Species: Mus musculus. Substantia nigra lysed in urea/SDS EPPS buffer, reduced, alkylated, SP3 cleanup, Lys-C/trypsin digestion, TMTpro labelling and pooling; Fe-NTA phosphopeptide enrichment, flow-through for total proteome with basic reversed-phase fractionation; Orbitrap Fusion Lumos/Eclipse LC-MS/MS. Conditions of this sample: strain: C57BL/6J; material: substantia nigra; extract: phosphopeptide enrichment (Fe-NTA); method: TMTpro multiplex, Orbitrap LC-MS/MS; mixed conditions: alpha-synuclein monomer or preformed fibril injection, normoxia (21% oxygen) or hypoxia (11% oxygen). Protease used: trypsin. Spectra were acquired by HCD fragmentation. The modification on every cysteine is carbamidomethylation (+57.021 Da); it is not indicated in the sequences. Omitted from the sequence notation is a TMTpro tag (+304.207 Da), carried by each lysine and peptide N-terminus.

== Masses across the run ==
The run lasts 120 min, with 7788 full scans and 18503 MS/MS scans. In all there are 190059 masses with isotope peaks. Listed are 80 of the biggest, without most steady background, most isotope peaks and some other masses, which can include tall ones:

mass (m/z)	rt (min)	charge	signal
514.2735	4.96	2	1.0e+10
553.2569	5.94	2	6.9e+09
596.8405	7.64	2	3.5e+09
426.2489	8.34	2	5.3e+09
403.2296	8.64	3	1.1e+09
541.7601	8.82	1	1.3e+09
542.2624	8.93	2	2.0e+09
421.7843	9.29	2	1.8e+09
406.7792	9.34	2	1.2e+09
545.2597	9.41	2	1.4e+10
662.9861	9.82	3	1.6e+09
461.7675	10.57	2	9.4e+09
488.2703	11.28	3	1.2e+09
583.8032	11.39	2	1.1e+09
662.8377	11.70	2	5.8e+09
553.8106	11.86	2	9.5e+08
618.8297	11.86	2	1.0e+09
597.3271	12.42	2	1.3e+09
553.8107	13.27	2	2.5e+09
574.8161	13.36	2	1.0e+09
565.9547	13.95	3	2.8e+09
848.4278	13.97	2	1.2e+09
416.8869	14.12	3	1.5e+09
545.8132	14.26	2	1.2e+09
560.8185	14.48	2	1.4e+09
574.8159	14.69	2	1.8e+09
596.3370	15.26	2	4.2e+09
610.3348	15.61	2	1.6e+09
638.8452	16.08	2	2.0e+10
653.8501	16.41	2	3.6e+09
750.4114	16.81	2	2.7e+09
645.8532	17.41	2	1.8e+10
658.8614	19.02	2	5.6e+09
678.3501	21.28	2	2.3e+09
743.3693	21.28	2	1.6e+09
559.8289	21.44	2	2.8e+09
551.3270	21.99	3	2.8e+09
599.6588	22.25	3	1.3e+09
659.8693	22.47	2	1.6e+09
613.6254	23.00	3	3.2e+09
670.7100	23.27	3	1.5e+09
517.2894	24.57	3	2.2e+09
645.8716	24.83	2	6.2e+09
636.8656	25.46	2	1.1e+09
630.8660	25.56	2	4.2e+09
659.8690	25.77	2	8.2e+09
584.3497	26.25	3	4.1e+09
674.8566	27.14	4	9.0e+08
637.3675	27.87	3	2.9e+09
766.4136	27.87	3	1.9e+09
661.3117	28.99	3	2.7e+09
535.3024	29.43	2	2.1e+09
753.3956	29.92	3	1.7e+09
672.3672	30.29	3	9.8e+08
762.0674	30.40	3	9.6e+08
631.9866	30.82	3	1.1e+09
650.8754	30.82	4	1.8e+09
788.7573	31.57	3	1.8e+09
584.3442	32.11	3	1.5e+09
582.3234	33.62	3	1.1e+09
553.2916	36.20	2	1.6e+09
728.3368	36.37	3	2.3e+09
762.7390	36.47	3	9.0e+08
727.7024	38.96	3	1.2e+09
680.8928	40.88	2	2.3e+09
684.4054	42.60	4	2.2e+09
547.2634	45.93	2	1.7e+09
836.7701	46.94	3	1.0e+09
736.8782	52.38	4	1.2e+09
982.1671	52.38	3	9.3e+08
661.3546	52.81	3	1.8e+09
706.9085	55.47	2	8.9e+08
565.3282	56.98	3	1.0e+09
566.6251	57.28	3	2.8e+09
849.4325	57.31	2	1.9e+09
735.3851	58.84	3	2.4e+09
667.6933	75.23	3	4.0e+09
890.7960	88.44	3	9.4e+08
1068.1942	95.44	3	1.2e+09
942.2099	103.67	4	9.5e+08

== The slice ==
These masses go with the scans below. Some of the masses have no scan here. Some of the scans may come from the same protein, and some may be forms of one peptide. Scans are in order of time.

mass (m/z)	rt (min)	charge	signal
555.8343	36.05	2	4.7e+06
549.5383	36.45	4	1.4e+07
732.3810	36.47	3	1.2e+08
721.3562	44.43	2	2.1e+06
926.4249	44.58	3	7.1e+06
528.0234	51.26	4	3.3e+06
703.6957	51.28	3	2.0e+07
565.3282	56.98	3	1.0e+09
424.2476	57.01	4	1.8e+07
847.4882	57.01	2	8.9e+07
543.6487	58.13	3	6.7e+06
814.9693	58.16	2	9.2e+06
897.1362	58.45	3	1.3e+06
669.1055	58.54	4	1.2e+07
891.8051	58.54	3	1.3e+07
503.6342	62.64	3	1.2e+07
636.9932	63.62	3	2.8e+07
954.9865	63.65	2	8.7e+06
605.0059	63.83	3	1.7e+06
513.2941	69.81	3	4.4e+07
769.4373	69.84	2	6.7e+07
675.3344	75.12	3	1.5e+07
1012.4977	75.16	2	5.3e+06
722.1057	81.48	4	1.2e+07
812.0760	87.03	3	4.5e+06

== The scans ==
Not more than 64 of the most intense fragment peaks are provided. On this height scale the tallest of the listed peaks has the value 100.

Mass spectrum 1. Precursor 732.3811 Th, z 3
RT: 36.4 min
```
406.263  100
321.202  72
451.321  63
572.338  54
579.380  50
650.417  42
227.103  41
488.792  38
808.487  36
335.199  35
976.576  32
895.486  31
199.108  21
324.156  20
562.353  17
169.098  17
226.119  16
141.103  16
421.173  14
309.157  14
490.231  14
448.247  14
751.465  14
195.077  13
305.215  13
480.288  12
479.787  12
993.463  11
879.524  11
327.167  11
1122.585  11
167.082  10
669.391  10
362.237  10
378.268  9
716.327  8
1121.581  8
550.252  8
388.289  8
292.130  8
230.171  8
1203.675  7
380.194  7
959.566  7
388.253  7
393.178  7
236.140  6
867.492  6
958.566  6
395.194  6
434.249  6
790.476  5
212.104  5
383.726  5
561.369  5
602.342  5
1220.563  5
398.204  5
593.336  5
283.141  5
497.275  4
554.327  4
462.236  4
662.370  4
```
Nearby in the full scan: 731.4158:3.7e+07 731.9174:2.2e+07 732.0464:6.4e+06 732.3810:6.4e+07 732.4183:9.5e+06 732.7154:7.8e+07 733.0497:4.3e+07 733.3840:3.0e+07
Sequence: TPS(+79.97)PPEPEPAGTAQK - 99%
Protein: Breast carcinoma-amplified sequence 1 homolog (Bcas1, Q80YN3)
Peak assignments: y(1) +K at 451.321, y(2) +Q at 579.380, y(3) +A at 650.417, y(4) +T at 751.465, y(5) +G at 808.487, y(6) +A at 879.524, y(7) +P at 976.576, y(7)^2 at 488.792, b(1) +T at 406.263, b(6) at 993.463, y(2)-H2O at 561.369, y(2)-NH3 at 562.353, y(5)-H2O at 790.476, y(7)-H2O at 958.566, y(7)-H2O^2 at 479.787, b(3)-H3PO4 at 572.338, b(4)-H3PO4 at 669.391, b(6)-H3PO4 at 895.486, b(8)-H3PO4 at 1121.581, a(1) at 378.268, PA-CO internal at 141.103, PA internal at 169.098, PE-CO internal at 199.108, PAG internal at 226.119, PE internal at 227.103, PPE internal at 324.156, PAGT internal at 327.167, PEPA internal at 395.194, PAGTA internal at 398.204, PPEPE internal at 550.252, whole tag at 305.215, y(7)-H2O^2+i at 480.288, y(7)-H2O+i at 959.566, b(8)-H3PO4+i at 1122.585

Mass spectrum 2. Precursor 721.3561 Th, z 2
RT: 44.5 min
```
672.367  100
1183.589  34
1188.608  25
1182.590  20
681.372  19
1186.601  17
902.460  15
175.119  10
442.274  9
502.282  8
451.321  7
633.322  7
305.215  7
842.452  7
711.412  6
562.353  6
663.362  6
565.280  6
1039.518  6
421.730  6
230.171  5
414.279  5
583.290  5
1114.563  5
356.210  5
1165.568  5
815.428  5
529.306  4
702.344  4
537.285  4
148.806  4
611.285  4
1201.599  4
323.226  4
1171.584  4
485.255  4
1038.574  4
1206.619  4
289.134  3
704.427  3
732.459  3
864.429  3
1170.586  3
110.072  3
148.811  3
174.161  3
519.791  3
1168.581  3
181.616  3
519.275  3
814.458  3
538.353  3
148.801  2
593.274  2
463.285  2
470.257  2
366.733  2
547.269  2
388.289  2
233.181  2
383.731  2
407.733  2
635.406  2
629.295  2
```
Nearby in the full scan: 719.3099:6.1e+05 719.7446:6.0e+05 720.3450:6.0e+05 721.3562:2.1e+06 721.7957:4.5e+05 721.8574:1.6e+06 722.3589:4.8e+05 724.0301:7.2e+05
Sequence: HSIS(+79.97)MPVMR - 99%
Protein: Tumor protein D52-like 2 (Tpd52l2, Q8BKP1)
Peak assignments: y(1) +R at 175.119, y(4) +PVM at 502.282, y(5) +M at 633.322, b(1) +H at 442.274, b(2) +S at 529.306, y(2)-NH3 at 289.134, y(4)-NH3 at 485.255, y(6)-H3PO4 at 702.344, y(7)-H3PO4 at 815.428, y(8)-H3PO4 at 902.460, b(4)-H3PO4 at 711.412, b(4)-H3PO4^2 at 356.210, b(5)-H3PO4 at 842.452, b(5)-H3PO4^2 at 421.730, b(6)-H3PO4^2 at 470.257, b(7)-H3PO4 at 1038.574, b(7)-H3PO4^2 at 519.791, a(1) at 414.279, precursor-H3PO4^2 at 672.367, imm. H at 110.072, whole tag at 305.215

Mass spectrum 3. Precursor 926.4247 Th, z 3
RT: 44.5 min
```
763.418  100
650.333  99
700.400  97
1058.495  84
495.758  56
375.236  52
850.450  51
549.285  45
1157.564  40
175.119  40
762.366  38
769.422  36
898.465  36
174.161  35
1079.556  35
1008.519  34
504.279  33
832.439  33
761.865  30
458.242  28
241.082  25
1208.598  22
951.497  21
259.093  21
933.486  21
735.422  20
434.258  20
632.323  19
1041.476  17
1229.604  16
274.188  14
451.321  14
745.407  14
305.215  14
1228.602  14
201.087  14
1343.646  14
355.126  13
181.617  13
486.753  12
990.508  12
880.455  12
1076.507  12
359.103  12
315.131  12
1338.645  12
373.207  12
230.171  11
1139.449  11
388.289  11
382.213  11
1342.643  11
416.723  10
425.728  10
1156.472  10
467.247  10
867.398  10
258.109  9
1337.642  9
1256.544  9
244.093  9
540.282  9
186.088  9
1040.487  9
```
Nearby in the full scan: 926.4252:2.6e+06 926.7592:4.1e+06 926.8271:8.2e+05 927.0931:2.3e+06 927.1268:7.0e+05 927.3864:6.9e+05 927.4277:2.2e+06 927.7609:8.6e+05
Sequence: EDTLSTGAEENAVCES(+79.97)PVETVR - 99%
Protein: Breast carcinoma-amplified sequence 1 homolog (Bcas1, Q80YN3)
Peak assignments: y(1) +R at 175.119, y(2) +V at 274.188, y(3) +T at 375.236, y(4) +E at 504.279, y(6) +PV at 700.400, y(7) +S(+79.97) at 867.398, y(9) +CE at 1156.472, b(1) +E at 434.258, b(2) +D at 549.285, b(3) +T at 650.333, b(4) +L at 763.418, b(5) +S at 850.450, b(6) +T at 951.497, b(7) +G at 1008.519, b(8) +A at 1079.556, b(9) +E at 1208.598, b(10) +E at 1337.642, y(7)-H3PO4 at 769.422, y(8)-H3PO4 at 898.465, y(9)-H3PO4 at 1058.495, y(9)-NH3 at 1139.449, y(10)-H3PO4 at 1157.564, y(11)-H3PO4 at 1228.602, y(12)-H3PO4 at 1342.643, b(3)-H2O at 632.323, b(4)-H2O at 745.407, b(5)-H2O at 832.439, b(6)-H2O at 933.486, b(7)-H2O at 990.508, a(4) at 735.422, NA internal at 186.088, AE internal at 201.087, EE-H2O internal at 241.082, EN internal at 244.093, GAE internal at 258.109, EE internal at 259.093, ENA internal at 315.131, whole tag at 305.215, y(11)-H3PO4+i at 1229.604, b(10)+i at 1338.645, y(12)-H3PO4+i at 1343.646

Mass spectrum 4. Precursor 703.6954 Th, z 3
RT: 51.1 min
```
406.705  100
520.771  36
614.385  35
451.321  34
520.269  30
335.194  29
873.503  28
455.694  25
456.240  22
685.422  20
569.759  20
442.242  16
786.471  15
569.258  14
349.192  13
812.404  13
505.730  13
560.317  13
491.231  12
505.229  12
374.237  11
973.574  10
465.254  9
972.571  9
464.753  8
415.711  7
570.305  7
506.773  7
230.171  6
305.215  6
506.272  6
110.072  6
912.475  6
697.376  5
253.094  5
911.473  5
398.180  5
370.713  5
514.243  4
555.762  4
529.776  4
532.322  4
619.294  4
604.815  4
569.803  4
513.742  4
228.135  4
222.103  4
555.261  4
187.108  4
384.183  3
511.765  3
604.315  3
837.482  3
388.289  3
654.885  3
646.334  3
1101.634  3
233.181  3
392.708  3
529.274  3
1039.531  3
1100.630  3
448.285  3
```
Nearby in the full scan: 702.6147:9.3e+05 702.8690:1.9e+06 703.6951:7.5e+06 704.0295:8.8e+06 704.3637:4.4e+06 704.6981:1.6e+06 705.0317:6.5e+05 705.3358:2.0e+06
Sequence: S(+79.97)WHDVQVSTAYK - 99%
Protein: Tumor protein D52-like 2 (Tpd52l2, Q8BKP1)
Peak assignments: y(1) +K at 451.321, y(2) +Y at 614.385, y(3) +A at 685.422, y(4) +T at 786.471, y(5) +S at 873.503, y(6) +V at 972.571, y(7) +Q at 1100.630, b(3)^2 +S(+79.97)WH at 398.180, b(4)^2 +D at 455.694, b(5)^2 +V at 505.229, b(6)^2 +Q at 569.258, b(2)-H3PO4 at 560.317, b(3)-H3PO4 at 697.376, b(3)-H3PO4^2 at 349.192, b(4)-H3PO4 at 812.404, b(4)-H3PO4^2 at 406.705, b(5)-H3PO4 at 911.473, b(5)-H3PO4^2 at 456.240, b(6)-H3PO4 at 1039.531, b(6)-H3PO4^2 at 520.269, b(7)-H3PO4^2 at 569.803, VS internal at 187.108, VQ internal at 228.135, HD internal at 253.094, imm. H at 110.072, whole tag at 305.215, b(5)^2+i at 505.730, b(6)-H3PO4^2+i at 520.771, b(6)^2+i at 569.759, y(6)+i at 973.574, y(7)+i at 1101.634

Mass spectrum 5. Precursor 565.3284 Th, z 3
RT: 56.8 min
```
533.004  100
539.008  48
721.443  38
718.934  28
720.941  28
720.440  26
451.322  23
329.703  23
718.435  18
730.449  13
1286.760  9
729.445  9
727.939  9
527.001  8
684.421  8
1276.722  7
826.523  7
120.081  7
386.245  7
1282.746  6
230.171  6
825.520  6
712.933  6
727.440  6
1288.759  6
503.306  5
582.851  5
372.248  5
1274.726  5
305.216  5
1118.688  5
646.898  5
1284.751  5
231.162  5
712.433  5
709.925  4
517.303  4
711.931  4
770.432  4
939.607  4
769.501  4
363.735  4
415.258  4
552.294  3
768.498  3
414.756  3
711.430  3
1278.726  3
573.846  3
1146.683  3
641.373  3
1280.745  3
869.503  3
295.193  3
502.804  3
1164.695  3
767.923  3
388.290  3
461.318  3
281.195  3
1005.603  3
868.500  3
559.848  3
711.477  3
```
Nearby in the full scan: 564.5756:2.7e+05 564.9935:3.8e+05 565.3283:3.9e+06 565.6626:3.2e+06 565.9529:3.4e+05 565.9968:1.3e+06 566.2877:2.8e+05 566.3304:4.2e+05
Sequence: RQS(+79.97)LGGFLK - 90%
Protein: Breast carcinoma-amplified sequence 1 homolog (Bcas1, Q80YN3)
Peak assignments: y(1) +K at 451.322, y(3) +FL at 711.477, y(4) +G at 768.498, y(5) +G at 825.520, b(1) +R at 461.318, b(1)^2 at 231.162, b(2)^2 +Q at 295.193, b(3)-H3PO4^2 at 329.703, b(4)-H3PO4^2 at 386.245, b(5)-H3PO4^2 at 414.756, imm. F at 120.081, whole tag at 305.216, b(5)-H3PO4^2+i at 415.258

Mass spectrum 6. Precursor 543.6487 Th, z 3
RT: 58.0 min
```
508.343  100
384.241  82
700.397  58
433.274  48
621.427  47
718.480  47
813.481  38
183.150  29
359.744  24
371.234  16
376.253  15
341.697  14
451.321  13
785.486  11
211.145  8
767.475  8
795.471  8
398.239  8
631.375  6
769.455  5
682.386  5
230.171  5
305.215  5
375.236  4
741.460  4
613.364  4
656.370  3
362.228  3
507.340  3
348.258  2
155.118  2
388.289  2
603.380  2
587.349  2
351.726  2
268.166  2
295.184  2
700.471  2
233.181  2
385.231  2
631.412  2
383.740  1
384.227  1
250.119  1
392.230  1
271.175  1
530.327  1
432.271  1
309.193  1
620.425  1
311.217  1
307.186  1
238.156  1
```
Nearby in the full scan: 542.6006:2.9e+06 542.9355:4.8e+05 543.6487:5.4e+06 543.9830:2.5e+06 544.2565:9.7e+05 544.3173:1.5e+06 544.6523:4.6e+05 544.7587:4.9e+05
Sequence: AGPTS(+79.97)LPLGK - 95%
Protein: Breast carcinoma-amplified sequence 1 homolog (Bcas1, Q80YN3)
Peak assignments: y(1) +K at 451.321, y(2) +G at 508.343, y(3) +L at 621.427, y(3)^2 at 311.217, y(4) +P at 718.480, y(4)^2 at 359.744, b(1) +A at 376.253, b(2) +G at 433.274, b(3) +P at 530.327, b(4) +T at 631.375, y(4)-H2O at 700.471, b(4)-H2O at 613.364, b(5)-H3PO4 at 700.397, b(6)-H3PO4 at 813.481, a(1) at 348.258, a(4) at 603.380, LP-CO internal at 183.150, LP internal at 211.145, PLG internal at 268.166, whole tag at 305.215

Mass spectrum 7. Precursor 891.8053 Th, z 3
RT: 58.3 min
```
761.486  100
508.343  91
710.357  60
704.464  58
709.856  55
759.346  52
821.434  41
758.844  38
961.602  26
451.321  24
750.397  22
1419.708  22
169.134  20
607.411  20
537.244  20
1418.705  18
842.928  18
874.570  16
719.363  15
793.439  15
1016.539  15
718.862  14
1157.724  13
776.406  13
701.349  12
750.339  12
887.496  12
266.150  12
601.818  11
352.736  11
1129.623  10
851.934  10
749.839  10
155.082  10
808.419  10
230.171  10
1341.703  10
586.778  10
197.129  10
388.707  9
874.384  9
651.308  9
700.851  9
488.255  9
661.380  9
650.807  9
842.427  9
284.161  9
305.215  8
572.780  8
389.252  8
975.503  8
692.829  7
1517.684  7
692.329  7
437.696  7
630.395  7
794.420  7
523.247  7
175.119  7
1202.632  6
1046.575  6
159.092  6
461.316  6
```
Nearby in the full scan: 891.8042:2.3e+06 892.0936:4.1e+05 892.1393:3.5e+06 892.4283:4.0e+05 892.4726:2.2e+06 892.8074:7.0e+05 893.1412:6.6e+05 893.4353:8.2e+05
Sequence: RMS(+79.97)DAQVQTDPVSIGPVGK - 99%
Protein: Breast carcinoma-amplified sequence 1 homolog (Bcas1, Q80YN3)
Peak assignments: y(1) +K at 451.321, y(2) +G at 508.343, y(3) +V at 607.411, y(4) +P at 704.464, y(4)^2 at 352.736, y(5) +G at 761.486, y(6) +I at 874.570, y(7) +S at 961.602, y(9) +PV at 1157.724, b(1) +R at 461.316, b(4) +MS(+79.97)D at 874.384, b(4)^2 at 437.696, b(6)^2 +AQ at 537.244, b(7)^2 +V at 586.778, b(8)^2 +Q at 650.807, b(10)^2 +TD at 758.844, b(3)-H3PO4 at 661.380, b(4)-H3PO4 at 776.406, b(4)-H3PO4^2 at 388.707, b(6)-H3PO4 at 975.503, b(6)-H3PO4^2 at 488.255, b(8)-H3PO4 at 1202.632, b(8)-H3PO4^2 at 601.818, b(9)-H2O^2 at 692.329, b(10)-H3PO4 at 1418.705, b(10)-H3PO4^2 at 709.856, b(10)-H2O^2 at 749.839, b(10)-NH3^2 at 750.339, GP internal at 155.082, PV-CO internal at 169.134, PV internal at 197.129, PVS-H2O internal at 266.150, PVS internal at 284.161, whole tag at 305.215, b(8)^2+i at 651.308, b(9)-H2O^2+i at 692.829, b(10)-H3PO4^2+i at 710.357, b(10)^2+i at 759.346, b(10)-H3PO4+i at 1419.708

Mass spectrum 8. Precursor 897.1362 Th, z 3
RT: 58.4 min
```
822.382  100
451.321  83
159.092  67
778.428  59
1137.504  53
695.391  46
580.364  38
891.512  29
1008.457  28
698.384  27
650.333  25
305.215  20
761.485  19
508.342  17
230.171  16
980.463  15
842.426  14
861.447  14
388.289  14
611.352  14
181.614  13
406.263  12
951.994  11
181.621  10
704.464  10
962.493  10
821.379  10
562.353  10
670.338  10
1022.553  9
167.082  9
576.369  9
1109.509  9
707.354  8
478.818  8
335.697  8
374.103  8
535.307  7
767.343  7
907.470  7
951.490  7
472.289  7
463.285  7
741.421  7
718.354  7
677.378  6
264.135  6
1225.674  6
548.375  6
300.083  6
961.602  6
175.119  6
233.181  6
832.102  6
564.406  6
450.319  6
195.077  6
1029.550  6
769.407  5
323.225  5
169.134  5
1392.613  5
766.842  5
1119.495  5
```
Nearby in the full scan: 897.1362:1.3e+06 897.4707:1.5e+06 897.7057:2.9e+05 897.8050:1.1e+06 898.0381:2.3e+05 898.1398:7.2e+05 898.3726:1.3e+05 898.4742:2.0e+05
Relative to scan 7, this peptide measures about 15.99 Da heavier. The peaks in common include scan 7's y(1), y(2), y(4), y(5) and y(7). Shifted by that mass, divided by the ion's charge: that scan's b(10)^2 to 766.842.
Sequence: RM(+15.99)SDAQVQT(+79.97)DPVSIGPVGK - 80%; or RM(+15.99)S(+79.97)DAQVQTDPVSIGPVGK - 5%
The fragments leave the site open.
Protein: Breast carcinoma-amplified sequence 1 homolog (Bcas1, Q80YN3)
Peak assignments for the first candidate: y(1) +K at 451.321, y(2) +G at 508.342, y(4) +PV at 704.464, y(5) +G at 761.485, y(7) +SI at 961.602, b(3) +RM(+15.99)S at 695.391, b(10)^2 at 766.842, y(15)-H3PO4^2 at 891.512, b(3)-H2O at 677.378, whole tag at 305.215, b(10)^2+i at 767.343

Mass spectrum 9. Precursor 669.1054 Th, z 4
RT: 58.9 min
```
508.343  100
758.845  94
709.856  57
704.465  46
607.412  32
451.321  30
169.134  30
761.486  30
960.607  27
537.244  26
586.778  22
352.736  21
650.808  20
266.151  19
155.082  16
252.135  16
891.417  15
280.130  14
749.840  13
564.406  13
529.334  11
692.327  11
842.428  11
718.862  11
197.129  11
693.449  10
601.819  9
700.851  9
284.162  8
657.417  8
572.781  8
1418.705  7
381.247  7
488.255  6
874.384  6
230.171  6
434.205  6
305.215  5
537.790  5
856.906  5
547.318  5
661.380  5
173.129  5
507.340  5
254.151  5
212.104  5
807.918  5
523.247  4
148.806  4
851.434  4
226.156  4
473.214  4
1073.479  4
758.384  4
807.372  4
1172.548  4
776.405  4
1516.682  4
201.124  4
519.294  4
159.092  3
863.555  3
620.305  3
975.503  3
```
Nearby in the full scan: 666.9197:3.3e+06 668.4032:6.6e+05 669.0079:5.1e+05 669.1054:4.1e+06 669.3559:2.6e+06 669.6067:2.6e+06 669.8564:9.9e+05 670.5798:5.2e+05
The same neutral mass as scan 7, in a different charge state. Recurring here: scan 7's b(8)^2, b(10)^2, y(1), y(2), y(3), y(4), y(4)^2 and y(5).
Sequence: RMS(+79.97)DAQVQTDPVSIGPVGK - 99%
Protein: Breast carcinoma-amplified sequence 1 homolog (Bcas1, Q80YN3)
Peak assignments: y(1) +K at 451.321, y(2) +G at 508.343, y(3) +V at 607.412, y(4) +P at 704.465, y(4)^2 at 352.736, y(5) +G at 761.486, y(5)^2 at 381.247, b(4) at 874.384, b(5)^2 +A at 473.214, b(6) +Q at 1073.479, b(6)^2 at 537.244, b(7) +V at 1172.548, b(7)^2 at 586.778, b(8)^2 +Q at 650.808, b(10) +TD at 1516.682, b(10)^2 at 758.845, b(11)^2 +P at 807.372, b(12)^2 +V at 856.906, b(3)-H3PO4 at 661.380, b(4)-H3PO4 at 776.405, b(6)-H3PO4 at 975.503, b(6)-H3PO4^2 at 488.255, b(7)-H3PO4^2 at 537.790, b(8)-H3PO4^2 at 601.819, b(9)-H2O^2 at 692.327, b(10)-H3PO4 at 1418.705, b(10)-H3PO4^2 at 709.856, b(10)-H2O^2 at 749.840, b(11)-H3PO4^2 at 758.384, b(12)-H3PO4^2 at 807.918, b(13)-H3PO4^2 at 851.434, b(13)-H2O^2 at 891.417, GP internal at 155.082, PV-CO internal at 169.134, SI-CO internal at 173.129, PV internal at 197.129, SI internal at 201.124, GPV internal at 254.151, PVS-H2O internal at 266.151, PVS internal at 284.162, whole tag at 305.215

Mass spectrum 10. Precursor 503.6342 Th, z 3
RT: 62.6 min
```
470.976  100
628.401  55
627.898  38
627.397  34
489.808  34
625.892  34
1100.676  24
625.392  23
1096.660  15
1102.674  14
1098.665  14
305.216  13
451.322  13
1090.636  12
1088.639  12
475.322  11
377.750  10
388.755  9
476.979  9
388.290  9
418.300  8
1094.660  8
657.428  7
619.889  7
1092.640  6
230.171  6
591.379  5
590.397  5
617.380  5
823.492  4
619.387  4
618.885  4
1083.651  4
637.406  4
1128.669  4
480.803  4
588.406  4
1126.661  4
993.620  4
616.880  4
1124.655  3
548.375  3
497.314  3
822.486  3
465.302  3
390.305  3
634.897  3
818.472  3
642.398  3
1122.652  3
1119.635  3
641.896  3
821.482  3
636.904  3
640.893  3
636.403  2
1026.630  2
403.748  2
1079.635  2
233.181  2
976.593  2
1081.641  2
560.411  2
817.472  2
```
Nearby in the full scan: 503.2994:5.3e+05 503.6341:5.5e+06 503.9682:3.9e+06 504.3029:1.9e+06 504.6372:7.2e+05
Sequence: LGLS(+79.97)FRK - 65%; or something unlisted - 35%
Protein: Breast carcinoma-amplified sequence 1 homolog (Bcas1, Q80YN3) (or a close relative), if the peptide is right
Peak assignments: y(1) +K at 451.322, y(3)^2 +FR at 377.750, b(1) +L at 418.300, b(2) +G at 475.322, b(3) +L at 588.406, y(2)-NH3 at 590.397, y(6)-H3PO4 at 993.620, y(6)-H3PO4^2 at 497.314, b(4)-H3PO4 at 657.428, b(6)-H3PO4^2 at 480.803, a(1) at 390.305, a(3) at 560.411, precursor-H3PO4^3 at 470.976, whole tag at 305.216

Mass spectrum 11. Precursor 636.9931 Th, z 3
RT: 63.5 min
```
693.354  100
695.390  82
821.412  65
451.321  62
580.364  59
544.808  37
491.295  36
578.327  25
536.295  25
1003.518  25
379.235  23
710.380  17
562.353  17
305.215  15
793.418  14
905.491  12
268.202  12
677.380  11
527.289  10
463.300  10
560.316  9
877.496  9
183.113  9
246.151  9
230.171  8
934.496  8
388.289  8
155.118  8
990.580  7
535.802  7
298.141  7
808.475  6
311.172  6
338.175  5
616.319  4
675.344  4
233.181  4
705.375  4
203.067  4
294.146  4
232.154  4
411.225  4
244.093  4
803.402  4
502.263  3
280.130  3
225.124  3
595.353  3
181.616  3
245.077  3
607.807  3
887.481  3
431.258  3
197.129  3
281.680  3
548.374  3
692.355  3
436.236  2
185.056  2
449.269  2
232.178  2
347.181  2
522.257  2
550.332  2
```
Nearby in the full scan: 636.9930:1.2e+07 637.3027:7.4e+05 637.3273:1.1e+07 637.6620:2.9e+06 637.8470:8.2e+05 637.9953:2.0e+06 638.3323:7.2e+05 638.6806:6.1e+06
Sequence: WSDQLS(+79.97)LDEK - 99%
Protein: WD repeat and FYVE domain-containing protein 3 (Wdfy3, Q6VNB8)
Peak assignments: y(1) +K at 451.321, y(2) +E at 580.364, y(3) +D at 695.390, y(4) +L at 808.475, b(1) +W at 491.295, b(2) +S at 578.327, b(3) +D at 693.354, b(4) +Q at 821.412, b(5) +L at 934.496, y(2)-H2O at 562.353, y(2)-H2O^2 at 281.680, y(3)-H2O at 677.380, y(5)-H3PO4 at 877.496, y(6)-H3PO4 at 990.580, b(2)-H2O at 560.316, b(3)-H2O at 675.344, b(4)-H2O at 803.402, b(6)-H3PO4 at 1003.518, a(1) at 463.300, a(2) at 550.332, a(4) at 793.418, SD-H2O internal at 185.056, SD internal at 203.067, DQ internal at 244.093, DE internal at 245.077, whole tag at 305.215

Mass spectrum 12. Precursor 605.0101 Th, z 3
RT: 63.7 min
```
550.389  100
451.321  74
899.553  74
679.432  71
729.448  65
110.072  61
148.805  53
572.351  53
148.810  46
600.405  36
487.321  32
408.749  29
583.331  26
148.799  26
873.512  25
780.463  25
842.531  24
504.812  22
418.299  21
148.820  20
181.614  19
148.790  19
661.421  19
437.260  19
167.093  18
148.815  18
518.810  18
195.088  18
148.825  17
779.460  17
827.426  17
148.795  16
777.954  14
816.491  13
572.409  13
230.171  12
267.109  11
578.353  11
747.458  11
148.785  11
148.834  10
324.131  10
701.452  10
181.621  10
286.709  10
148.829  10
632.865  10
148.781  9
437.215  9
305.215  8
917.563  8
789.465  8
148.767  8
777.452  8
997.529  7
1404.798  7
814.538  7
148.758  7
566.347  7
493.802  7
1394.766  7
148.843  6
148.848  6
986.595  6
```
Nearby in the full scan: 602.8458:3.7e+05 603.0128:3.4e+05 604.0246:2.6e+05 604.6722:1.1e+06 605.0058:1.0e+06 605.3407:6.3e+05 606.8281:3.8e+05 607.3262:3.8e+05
Sequence: LS(+79.97)IEIGHEVK - 99%
Protein: BET1 homolog (Bet1, O35623)
Peak assignments: y(1) +K at 451.321, y(2) +V at 550.389, y(3) +E at 679.432, y(4) +H at 816.491, y(4)^2 at 408.749, y(5) +G at 873.512, y(5)^2 at 437.260, y(6) +I at 986.595, y(6)^2 at 493.802, b(1) +L at 418.299, b(4) +S(+79.97)IE at 827.426, b(6) +IG at 997.529, y(3)-H2O at 661.421, b(2)-H3PO4 at 487.321, b(3)-H3PO4 at 600.405, b(4)-H3PO4 at 729.448, b(5)-H3PO4 at 842.531, b(6)-H3PO4 at 899.553, b(7)-H3PO4^2 at 518.810, b(8)-H3PO4^2 at 583.331, b(9)-H3PO4^2 at 632.865, precursor-H3PO4^3 at 572.351, GH-CO internal at 167.093, GH internal at 195.088, HE internal at 267.109, GHE internal at 324.131, EIGH internal at 437.215, imm. H at 110.072, whole tag at 305.215

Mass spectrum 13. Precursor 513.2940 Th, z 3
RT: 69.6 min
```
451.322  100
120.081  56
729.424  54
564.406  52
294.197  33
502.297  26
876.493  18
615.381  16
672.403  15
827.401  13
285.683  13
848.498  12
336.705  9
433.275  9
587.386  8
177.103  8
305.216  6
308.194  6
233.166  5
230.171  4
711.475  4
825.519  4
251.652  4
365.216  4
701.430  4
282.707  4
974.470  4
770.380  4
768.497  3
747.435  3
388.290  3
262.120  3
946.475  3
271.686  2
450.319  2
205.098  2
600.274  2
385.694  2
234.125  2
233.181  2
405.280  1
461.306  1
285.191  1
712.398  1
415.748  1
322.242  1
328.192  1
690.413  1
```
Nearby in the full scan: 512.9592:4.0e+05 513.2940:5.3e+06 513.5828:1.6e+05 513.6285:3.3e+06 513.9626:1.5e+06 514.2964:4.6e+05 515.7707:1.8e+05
Against scan 5, the neutral mass is about 156.10 Da lighter. Shared peaks include that scan's y(1), y(3), y(4) and y(5).
Sequence: QS(+79.97)LGGFLK - 99%
Protein: Breast carcinoma-amplified sequence 1 homolog (Bcas1, Q80YN3)
Peak assignments: y(1) +K at 451.322, y(2) +L at 564.406, y(2)^2 at 282.707, y(3) +F at 711.475, y(4) +G at 768.497, y(5) +G at 825.519, b(1) +Q at 433.275, b(2) +S(+79.97) at 600.274, b(4) +LG at 770.380, b(5) +G at 827.401, b(6) +F at 974.470, b(2)-H3PO4 at 502.297, b(3)-H3PO4 at 615.381, b(4)-H3PO4 at 672.403, b(5)-H3PO4 at 729.424, b(6)-H3PO4 at 876.493, a(1) at 405.280, a(6) at 946.475, GF-CO internal at 177.103, GF internal at 205.098, GGF internal at 262.120, imm. F at 120.081, whole tag at 305.216

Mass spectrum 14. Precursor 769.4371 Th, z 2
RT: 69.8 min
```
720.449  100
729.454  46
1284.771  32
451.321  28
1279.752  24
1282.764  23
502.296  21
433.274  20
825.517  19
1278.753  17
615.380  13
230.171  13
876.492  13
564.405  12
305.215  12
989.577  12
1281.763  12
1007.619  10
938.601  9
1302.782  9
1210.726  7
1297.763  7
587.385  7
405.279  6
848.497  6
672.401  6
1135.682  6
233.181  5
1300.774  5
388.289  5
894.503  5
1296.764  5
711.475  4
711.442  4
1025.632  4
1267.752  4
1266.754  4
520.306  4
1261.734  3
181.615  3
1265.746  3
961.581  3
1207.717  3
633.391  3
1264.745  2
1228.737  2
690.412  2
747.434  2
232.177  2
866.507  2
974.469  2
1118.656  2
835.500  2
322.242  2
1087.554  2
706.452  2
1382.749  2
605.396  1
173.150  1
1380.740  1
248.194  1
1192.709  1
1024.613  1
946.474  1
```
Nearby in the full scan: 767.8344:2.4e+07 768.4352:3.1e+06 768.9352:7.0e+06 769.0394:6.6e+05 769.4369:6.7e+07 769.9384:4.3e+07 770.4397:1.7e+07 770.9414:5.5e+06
The same neutral mass as scan 13, at another charge and at about the same time. Recurring here: that scan's b(1), b(6), y(1), y(2), y(3) and y(5).
Sequence: QS(+79.97)LGGFLK - 99%
Protein: Breast carcinoma-amplified sequence 1 homolog (Bcas1, Q80YN3)
Peak assignments: y(1) +K at 451.321, y(2) +L at 564.405, y(3) +F at 711.475, y(5) +GG at 825.517, y(6) +L at 938.601, b(1) +Q at 433.274, b(6) at 974.469, b(7) +L at 1087.554, y(7)-H3PO4 at 1007.619, b(2)-H3PO4 at 502.296, b(3)-H3PO4 at 615.380, b(4)-H3PO4 at 672.401, b(6)-H3PO4 at 876.492, b(7)-H3PO4 at 989.577, a(1) at 405.279, a(6) at 946.474, precursor-H3PO4^2 at 720.449, whole tag at 305.215

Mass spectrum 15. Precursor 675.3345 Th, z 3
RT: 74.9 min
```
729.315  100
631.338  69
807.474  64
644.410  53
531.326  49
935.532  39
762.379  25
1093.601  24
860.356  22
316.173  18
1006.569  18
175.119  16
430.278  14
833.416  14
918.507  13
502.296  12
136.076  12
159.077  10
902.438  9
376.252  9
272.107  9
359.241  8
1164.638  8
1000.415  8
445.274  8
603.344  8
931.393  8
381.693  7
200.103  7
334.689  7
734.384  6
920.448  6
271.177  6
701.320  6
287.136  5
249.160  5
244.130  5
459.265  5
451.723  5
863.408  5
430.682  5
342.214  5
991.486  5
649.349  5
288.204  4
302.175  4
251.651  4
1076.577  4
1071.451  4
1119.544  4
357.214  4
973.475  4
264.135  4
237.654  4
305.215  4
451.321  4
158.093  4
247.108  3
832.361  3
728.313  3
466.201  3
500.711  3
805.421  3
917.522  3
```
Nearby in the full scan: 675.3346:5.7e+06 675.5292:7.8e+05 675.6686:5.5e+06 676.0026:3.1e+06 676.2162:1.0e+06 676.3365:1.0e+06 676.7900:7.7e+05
Sequence: AS(+79.97)GEMASAQYITAALR - 99%
Protein: Ubiquitin carboxyl-terminal hydrolase 14 (Usp14, Q9JMA1)
Peak assignments: y(1) +R at 175.119, y(2) +L at 288.204, y(3) +A at 359.241, y(4) +A at 430.278, y(5) +T at 531.326, y(6) +I at 644.410, y(7) +Y at 807.474, y(8) +Q at 935.532, y(9) +A at 1006.569, y(10) +S at 1093.601, y(11) +A at 1164.638, b(1) +A at 376.252, b(4) +S(+79.97)GE at 729.315, b(5) +M at 860.356, b(6) +A at 931.393, y(1)-NH3 at 158.093, y(2)-NH3 at 271.177, y(3)-NH3 at 342.214, y(8)-H2O at 917.522, y(8)-NH3 at 918.507, y(8)-H2O^2 at 459.265, y(10)-NH3 at 1076.577, b(2)-H3PO4 at 445.274, b(3)-H3PO4 at 502.296, b(4)-H3PO4 at 631.338, b(5)-H3PO4 at 762.379, b(6)-H3PO4 at 833.416, b(7)-H3PO4 at 920.448, b(7)-H2O at 1000.415, b(8)-H3PO4 at 991.486, b(8)-H2O at 1071.451, b(9)-H3PO4 at 1119.544, a(4) at 701.320, a(5) at 832.361, AS internal at 159.077, AQ internal at 200.103, TAA internal at 244.130, SAQ internal at 287.136, ITAA internal at 357.214, imm. Y at 136.076, whole tag at 305.215

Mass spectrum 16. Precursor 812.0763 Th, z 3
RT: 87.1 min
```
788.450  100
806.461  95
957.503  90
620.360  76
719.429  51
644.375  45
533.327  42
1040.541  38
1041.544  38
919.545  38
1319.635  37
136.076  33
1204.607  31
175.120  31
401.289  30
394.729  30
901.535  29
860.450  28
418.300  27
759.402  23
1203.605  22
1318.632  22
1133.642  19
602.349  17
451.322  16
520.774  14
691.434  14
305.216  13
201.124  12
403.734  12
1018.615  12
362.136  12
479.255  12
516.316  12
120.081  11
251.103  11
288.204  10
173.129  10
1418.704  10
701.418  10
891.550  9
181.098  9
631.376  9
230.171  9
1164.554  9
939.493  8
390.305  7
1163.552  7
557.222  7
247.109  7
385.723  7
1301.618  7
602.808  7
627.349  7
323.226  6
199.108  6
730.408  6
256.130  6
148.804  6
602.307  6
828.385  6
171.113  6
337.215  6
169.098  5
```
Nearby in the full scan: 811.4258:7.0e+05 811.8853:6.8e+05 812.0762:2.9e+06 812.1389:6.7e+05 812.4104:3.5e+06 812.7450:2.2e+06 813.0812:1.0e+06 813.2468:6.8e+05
Sequence: IDSVSLVDYT(+79.97)PTDQDLLR - 99%
Protein: Guanine nucleotide-binding protein G(olf) subunit alpha (Gnal, Q8CGK7)
Peak assignments: y(1) +R at 175.120, y(2) +L at 288.204, y(3) +L at 401.289, y(4) +D at 516.316, y(5) +Q at 644.375, y(6) +D at 759.402, y(7) +T at 860.450, y(8) +P at 957.503, y(8)^2 at 479.255, b(1) +I at 418.300, b(2) +D at 533.327, b(3) +S at 620.360, b(4) +V at 719.429, b(5) +S at 806.461, b(6) +L at 919.545, b(7) +V at 1018.615, b(8) +D at 1133.642, y(5)-NH3 at 627.349, y(8)-H2O at 939.493, y(9)-H3PO4 at 1040.541, y(9)-H3PO4^2 at 520.774, y(10)-H3PO4 at 1203.605, y(10)-H3PO4^2 at 602.307, y(11)-H3PO4 at 1318.632, b(3)-H2O at 602.349, b(4)-H2O at 701.418, b(5)-H2O at 788.450, b(6)-H2O at 901.535, a(1) at 390.305, a(4) at 691.434, a(6) at 891.550, PT-CO internal at 171.113, SL-CO internal at 173.129, PT-H2O internal at 181.098, PT internal at 199.108, SL internal at 201.124, PTDQD internal at 557.222, imm. Y at 136.076, whole tag at 305.216, y(10)-H3PO4^2+i at 602.808, y(9)-H3PO4+i at 1041.544, y(10)-H3PO4+i at 1204.607

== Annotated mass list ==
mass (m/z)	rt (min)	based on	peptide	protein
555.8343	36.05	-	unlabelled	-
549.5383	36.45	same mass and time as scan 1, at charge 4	TPS(+79.97)PPEPEPAGTAQK	Bcas1
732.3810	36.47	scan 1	TPS(+79.97)PPEPEPAGTAQK	Bcas1
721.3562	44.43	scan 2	HSIS(+79.97)MPVMR	Tpd52l2
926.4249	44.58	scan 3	EDTLSTGAEENAVCES(+79.97)PVETVR	Bcas1
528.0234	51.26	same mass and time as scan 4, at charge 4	S(+79.97)WHDVQVSTAYK	Tpd52l2
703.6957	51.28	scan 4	S(+79.97)WHDVQVSTAYK	Tpd52l2
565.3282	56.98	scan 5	RQS(+79.97)LGGFLK	Bcas1
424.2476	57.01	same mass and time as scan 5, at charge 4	RQS(+79.97)LGGFLK	Bcas1
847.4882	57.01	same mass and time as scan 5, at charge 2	RQS(+79.97)LGGFLK	Bcas1
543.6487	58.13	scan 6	AGPTS(+79.97)LPLGK	Bcas1
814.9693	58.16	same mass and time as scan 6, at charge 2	AGPTS(+79.97)LPLGK	Bcas1
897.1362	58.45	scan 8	RM(+15.99)SDAQVQT(+79.97)DPVSIGPVGK (site uncertain)	Bcas1
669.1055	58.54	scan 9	RMS(+79.97)DAQVQTDPVSIGPVGK	Bcas1
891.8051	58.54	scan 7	RMS(+79.97)DAQVQTDPVSIGPVGK	Bcas1
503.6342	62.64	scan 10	LGLS(+79.97)FRK (uncertain)	Bcas1 (or a close relative), if the peptide is right
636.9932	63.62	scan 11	WSDQLS(+79.97)LDEK	Wdfy3
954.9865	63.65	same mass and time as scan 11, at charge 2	WSDQLS(+79.97)LDEK	Wdfy3
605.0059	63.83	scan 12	LS(+79.97)IEIGHEVK	Bet1
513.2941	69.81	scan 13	QS(+79.97)LGGFLK	Bcas1
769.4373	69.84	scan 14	QS(+79.97)LGGFLK	Bcas1
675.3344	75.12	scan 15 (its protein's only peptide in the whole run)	AS(+79.97)GEMASAQYITAALR	Usp14 (rests on one peptide)
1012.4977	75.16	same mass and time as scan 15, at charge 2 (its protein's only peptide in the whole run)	AS(+79.97)GEMASAQYITAALR	Usp14 (rests on one peptide)
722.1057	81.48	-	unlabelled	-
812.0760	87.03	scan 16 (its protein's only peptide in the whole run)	IDSVSLVDYT(+79.97)PTDQDLLR	Gnal (rests on one peptide)

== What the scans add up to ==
- Scans 1, 3, 5, 6, 7, 8, 9, 13 and 14: 6 peptides of Breast carcinoma-amplified sequence 1 homolog (Bcas1, Q80YN3). These scans cover residues 410-419, 428-449, 523-537, 599-607 and 613-631 of its 633 residues. Scan 10 may belong here too.
- Scans 2 and 4: 2 peptides of Tumor protein D52-like 2 (Tpd52l2, Q8BKP1). These scans cover residues 96-107 and 145-153 of its 200 residues.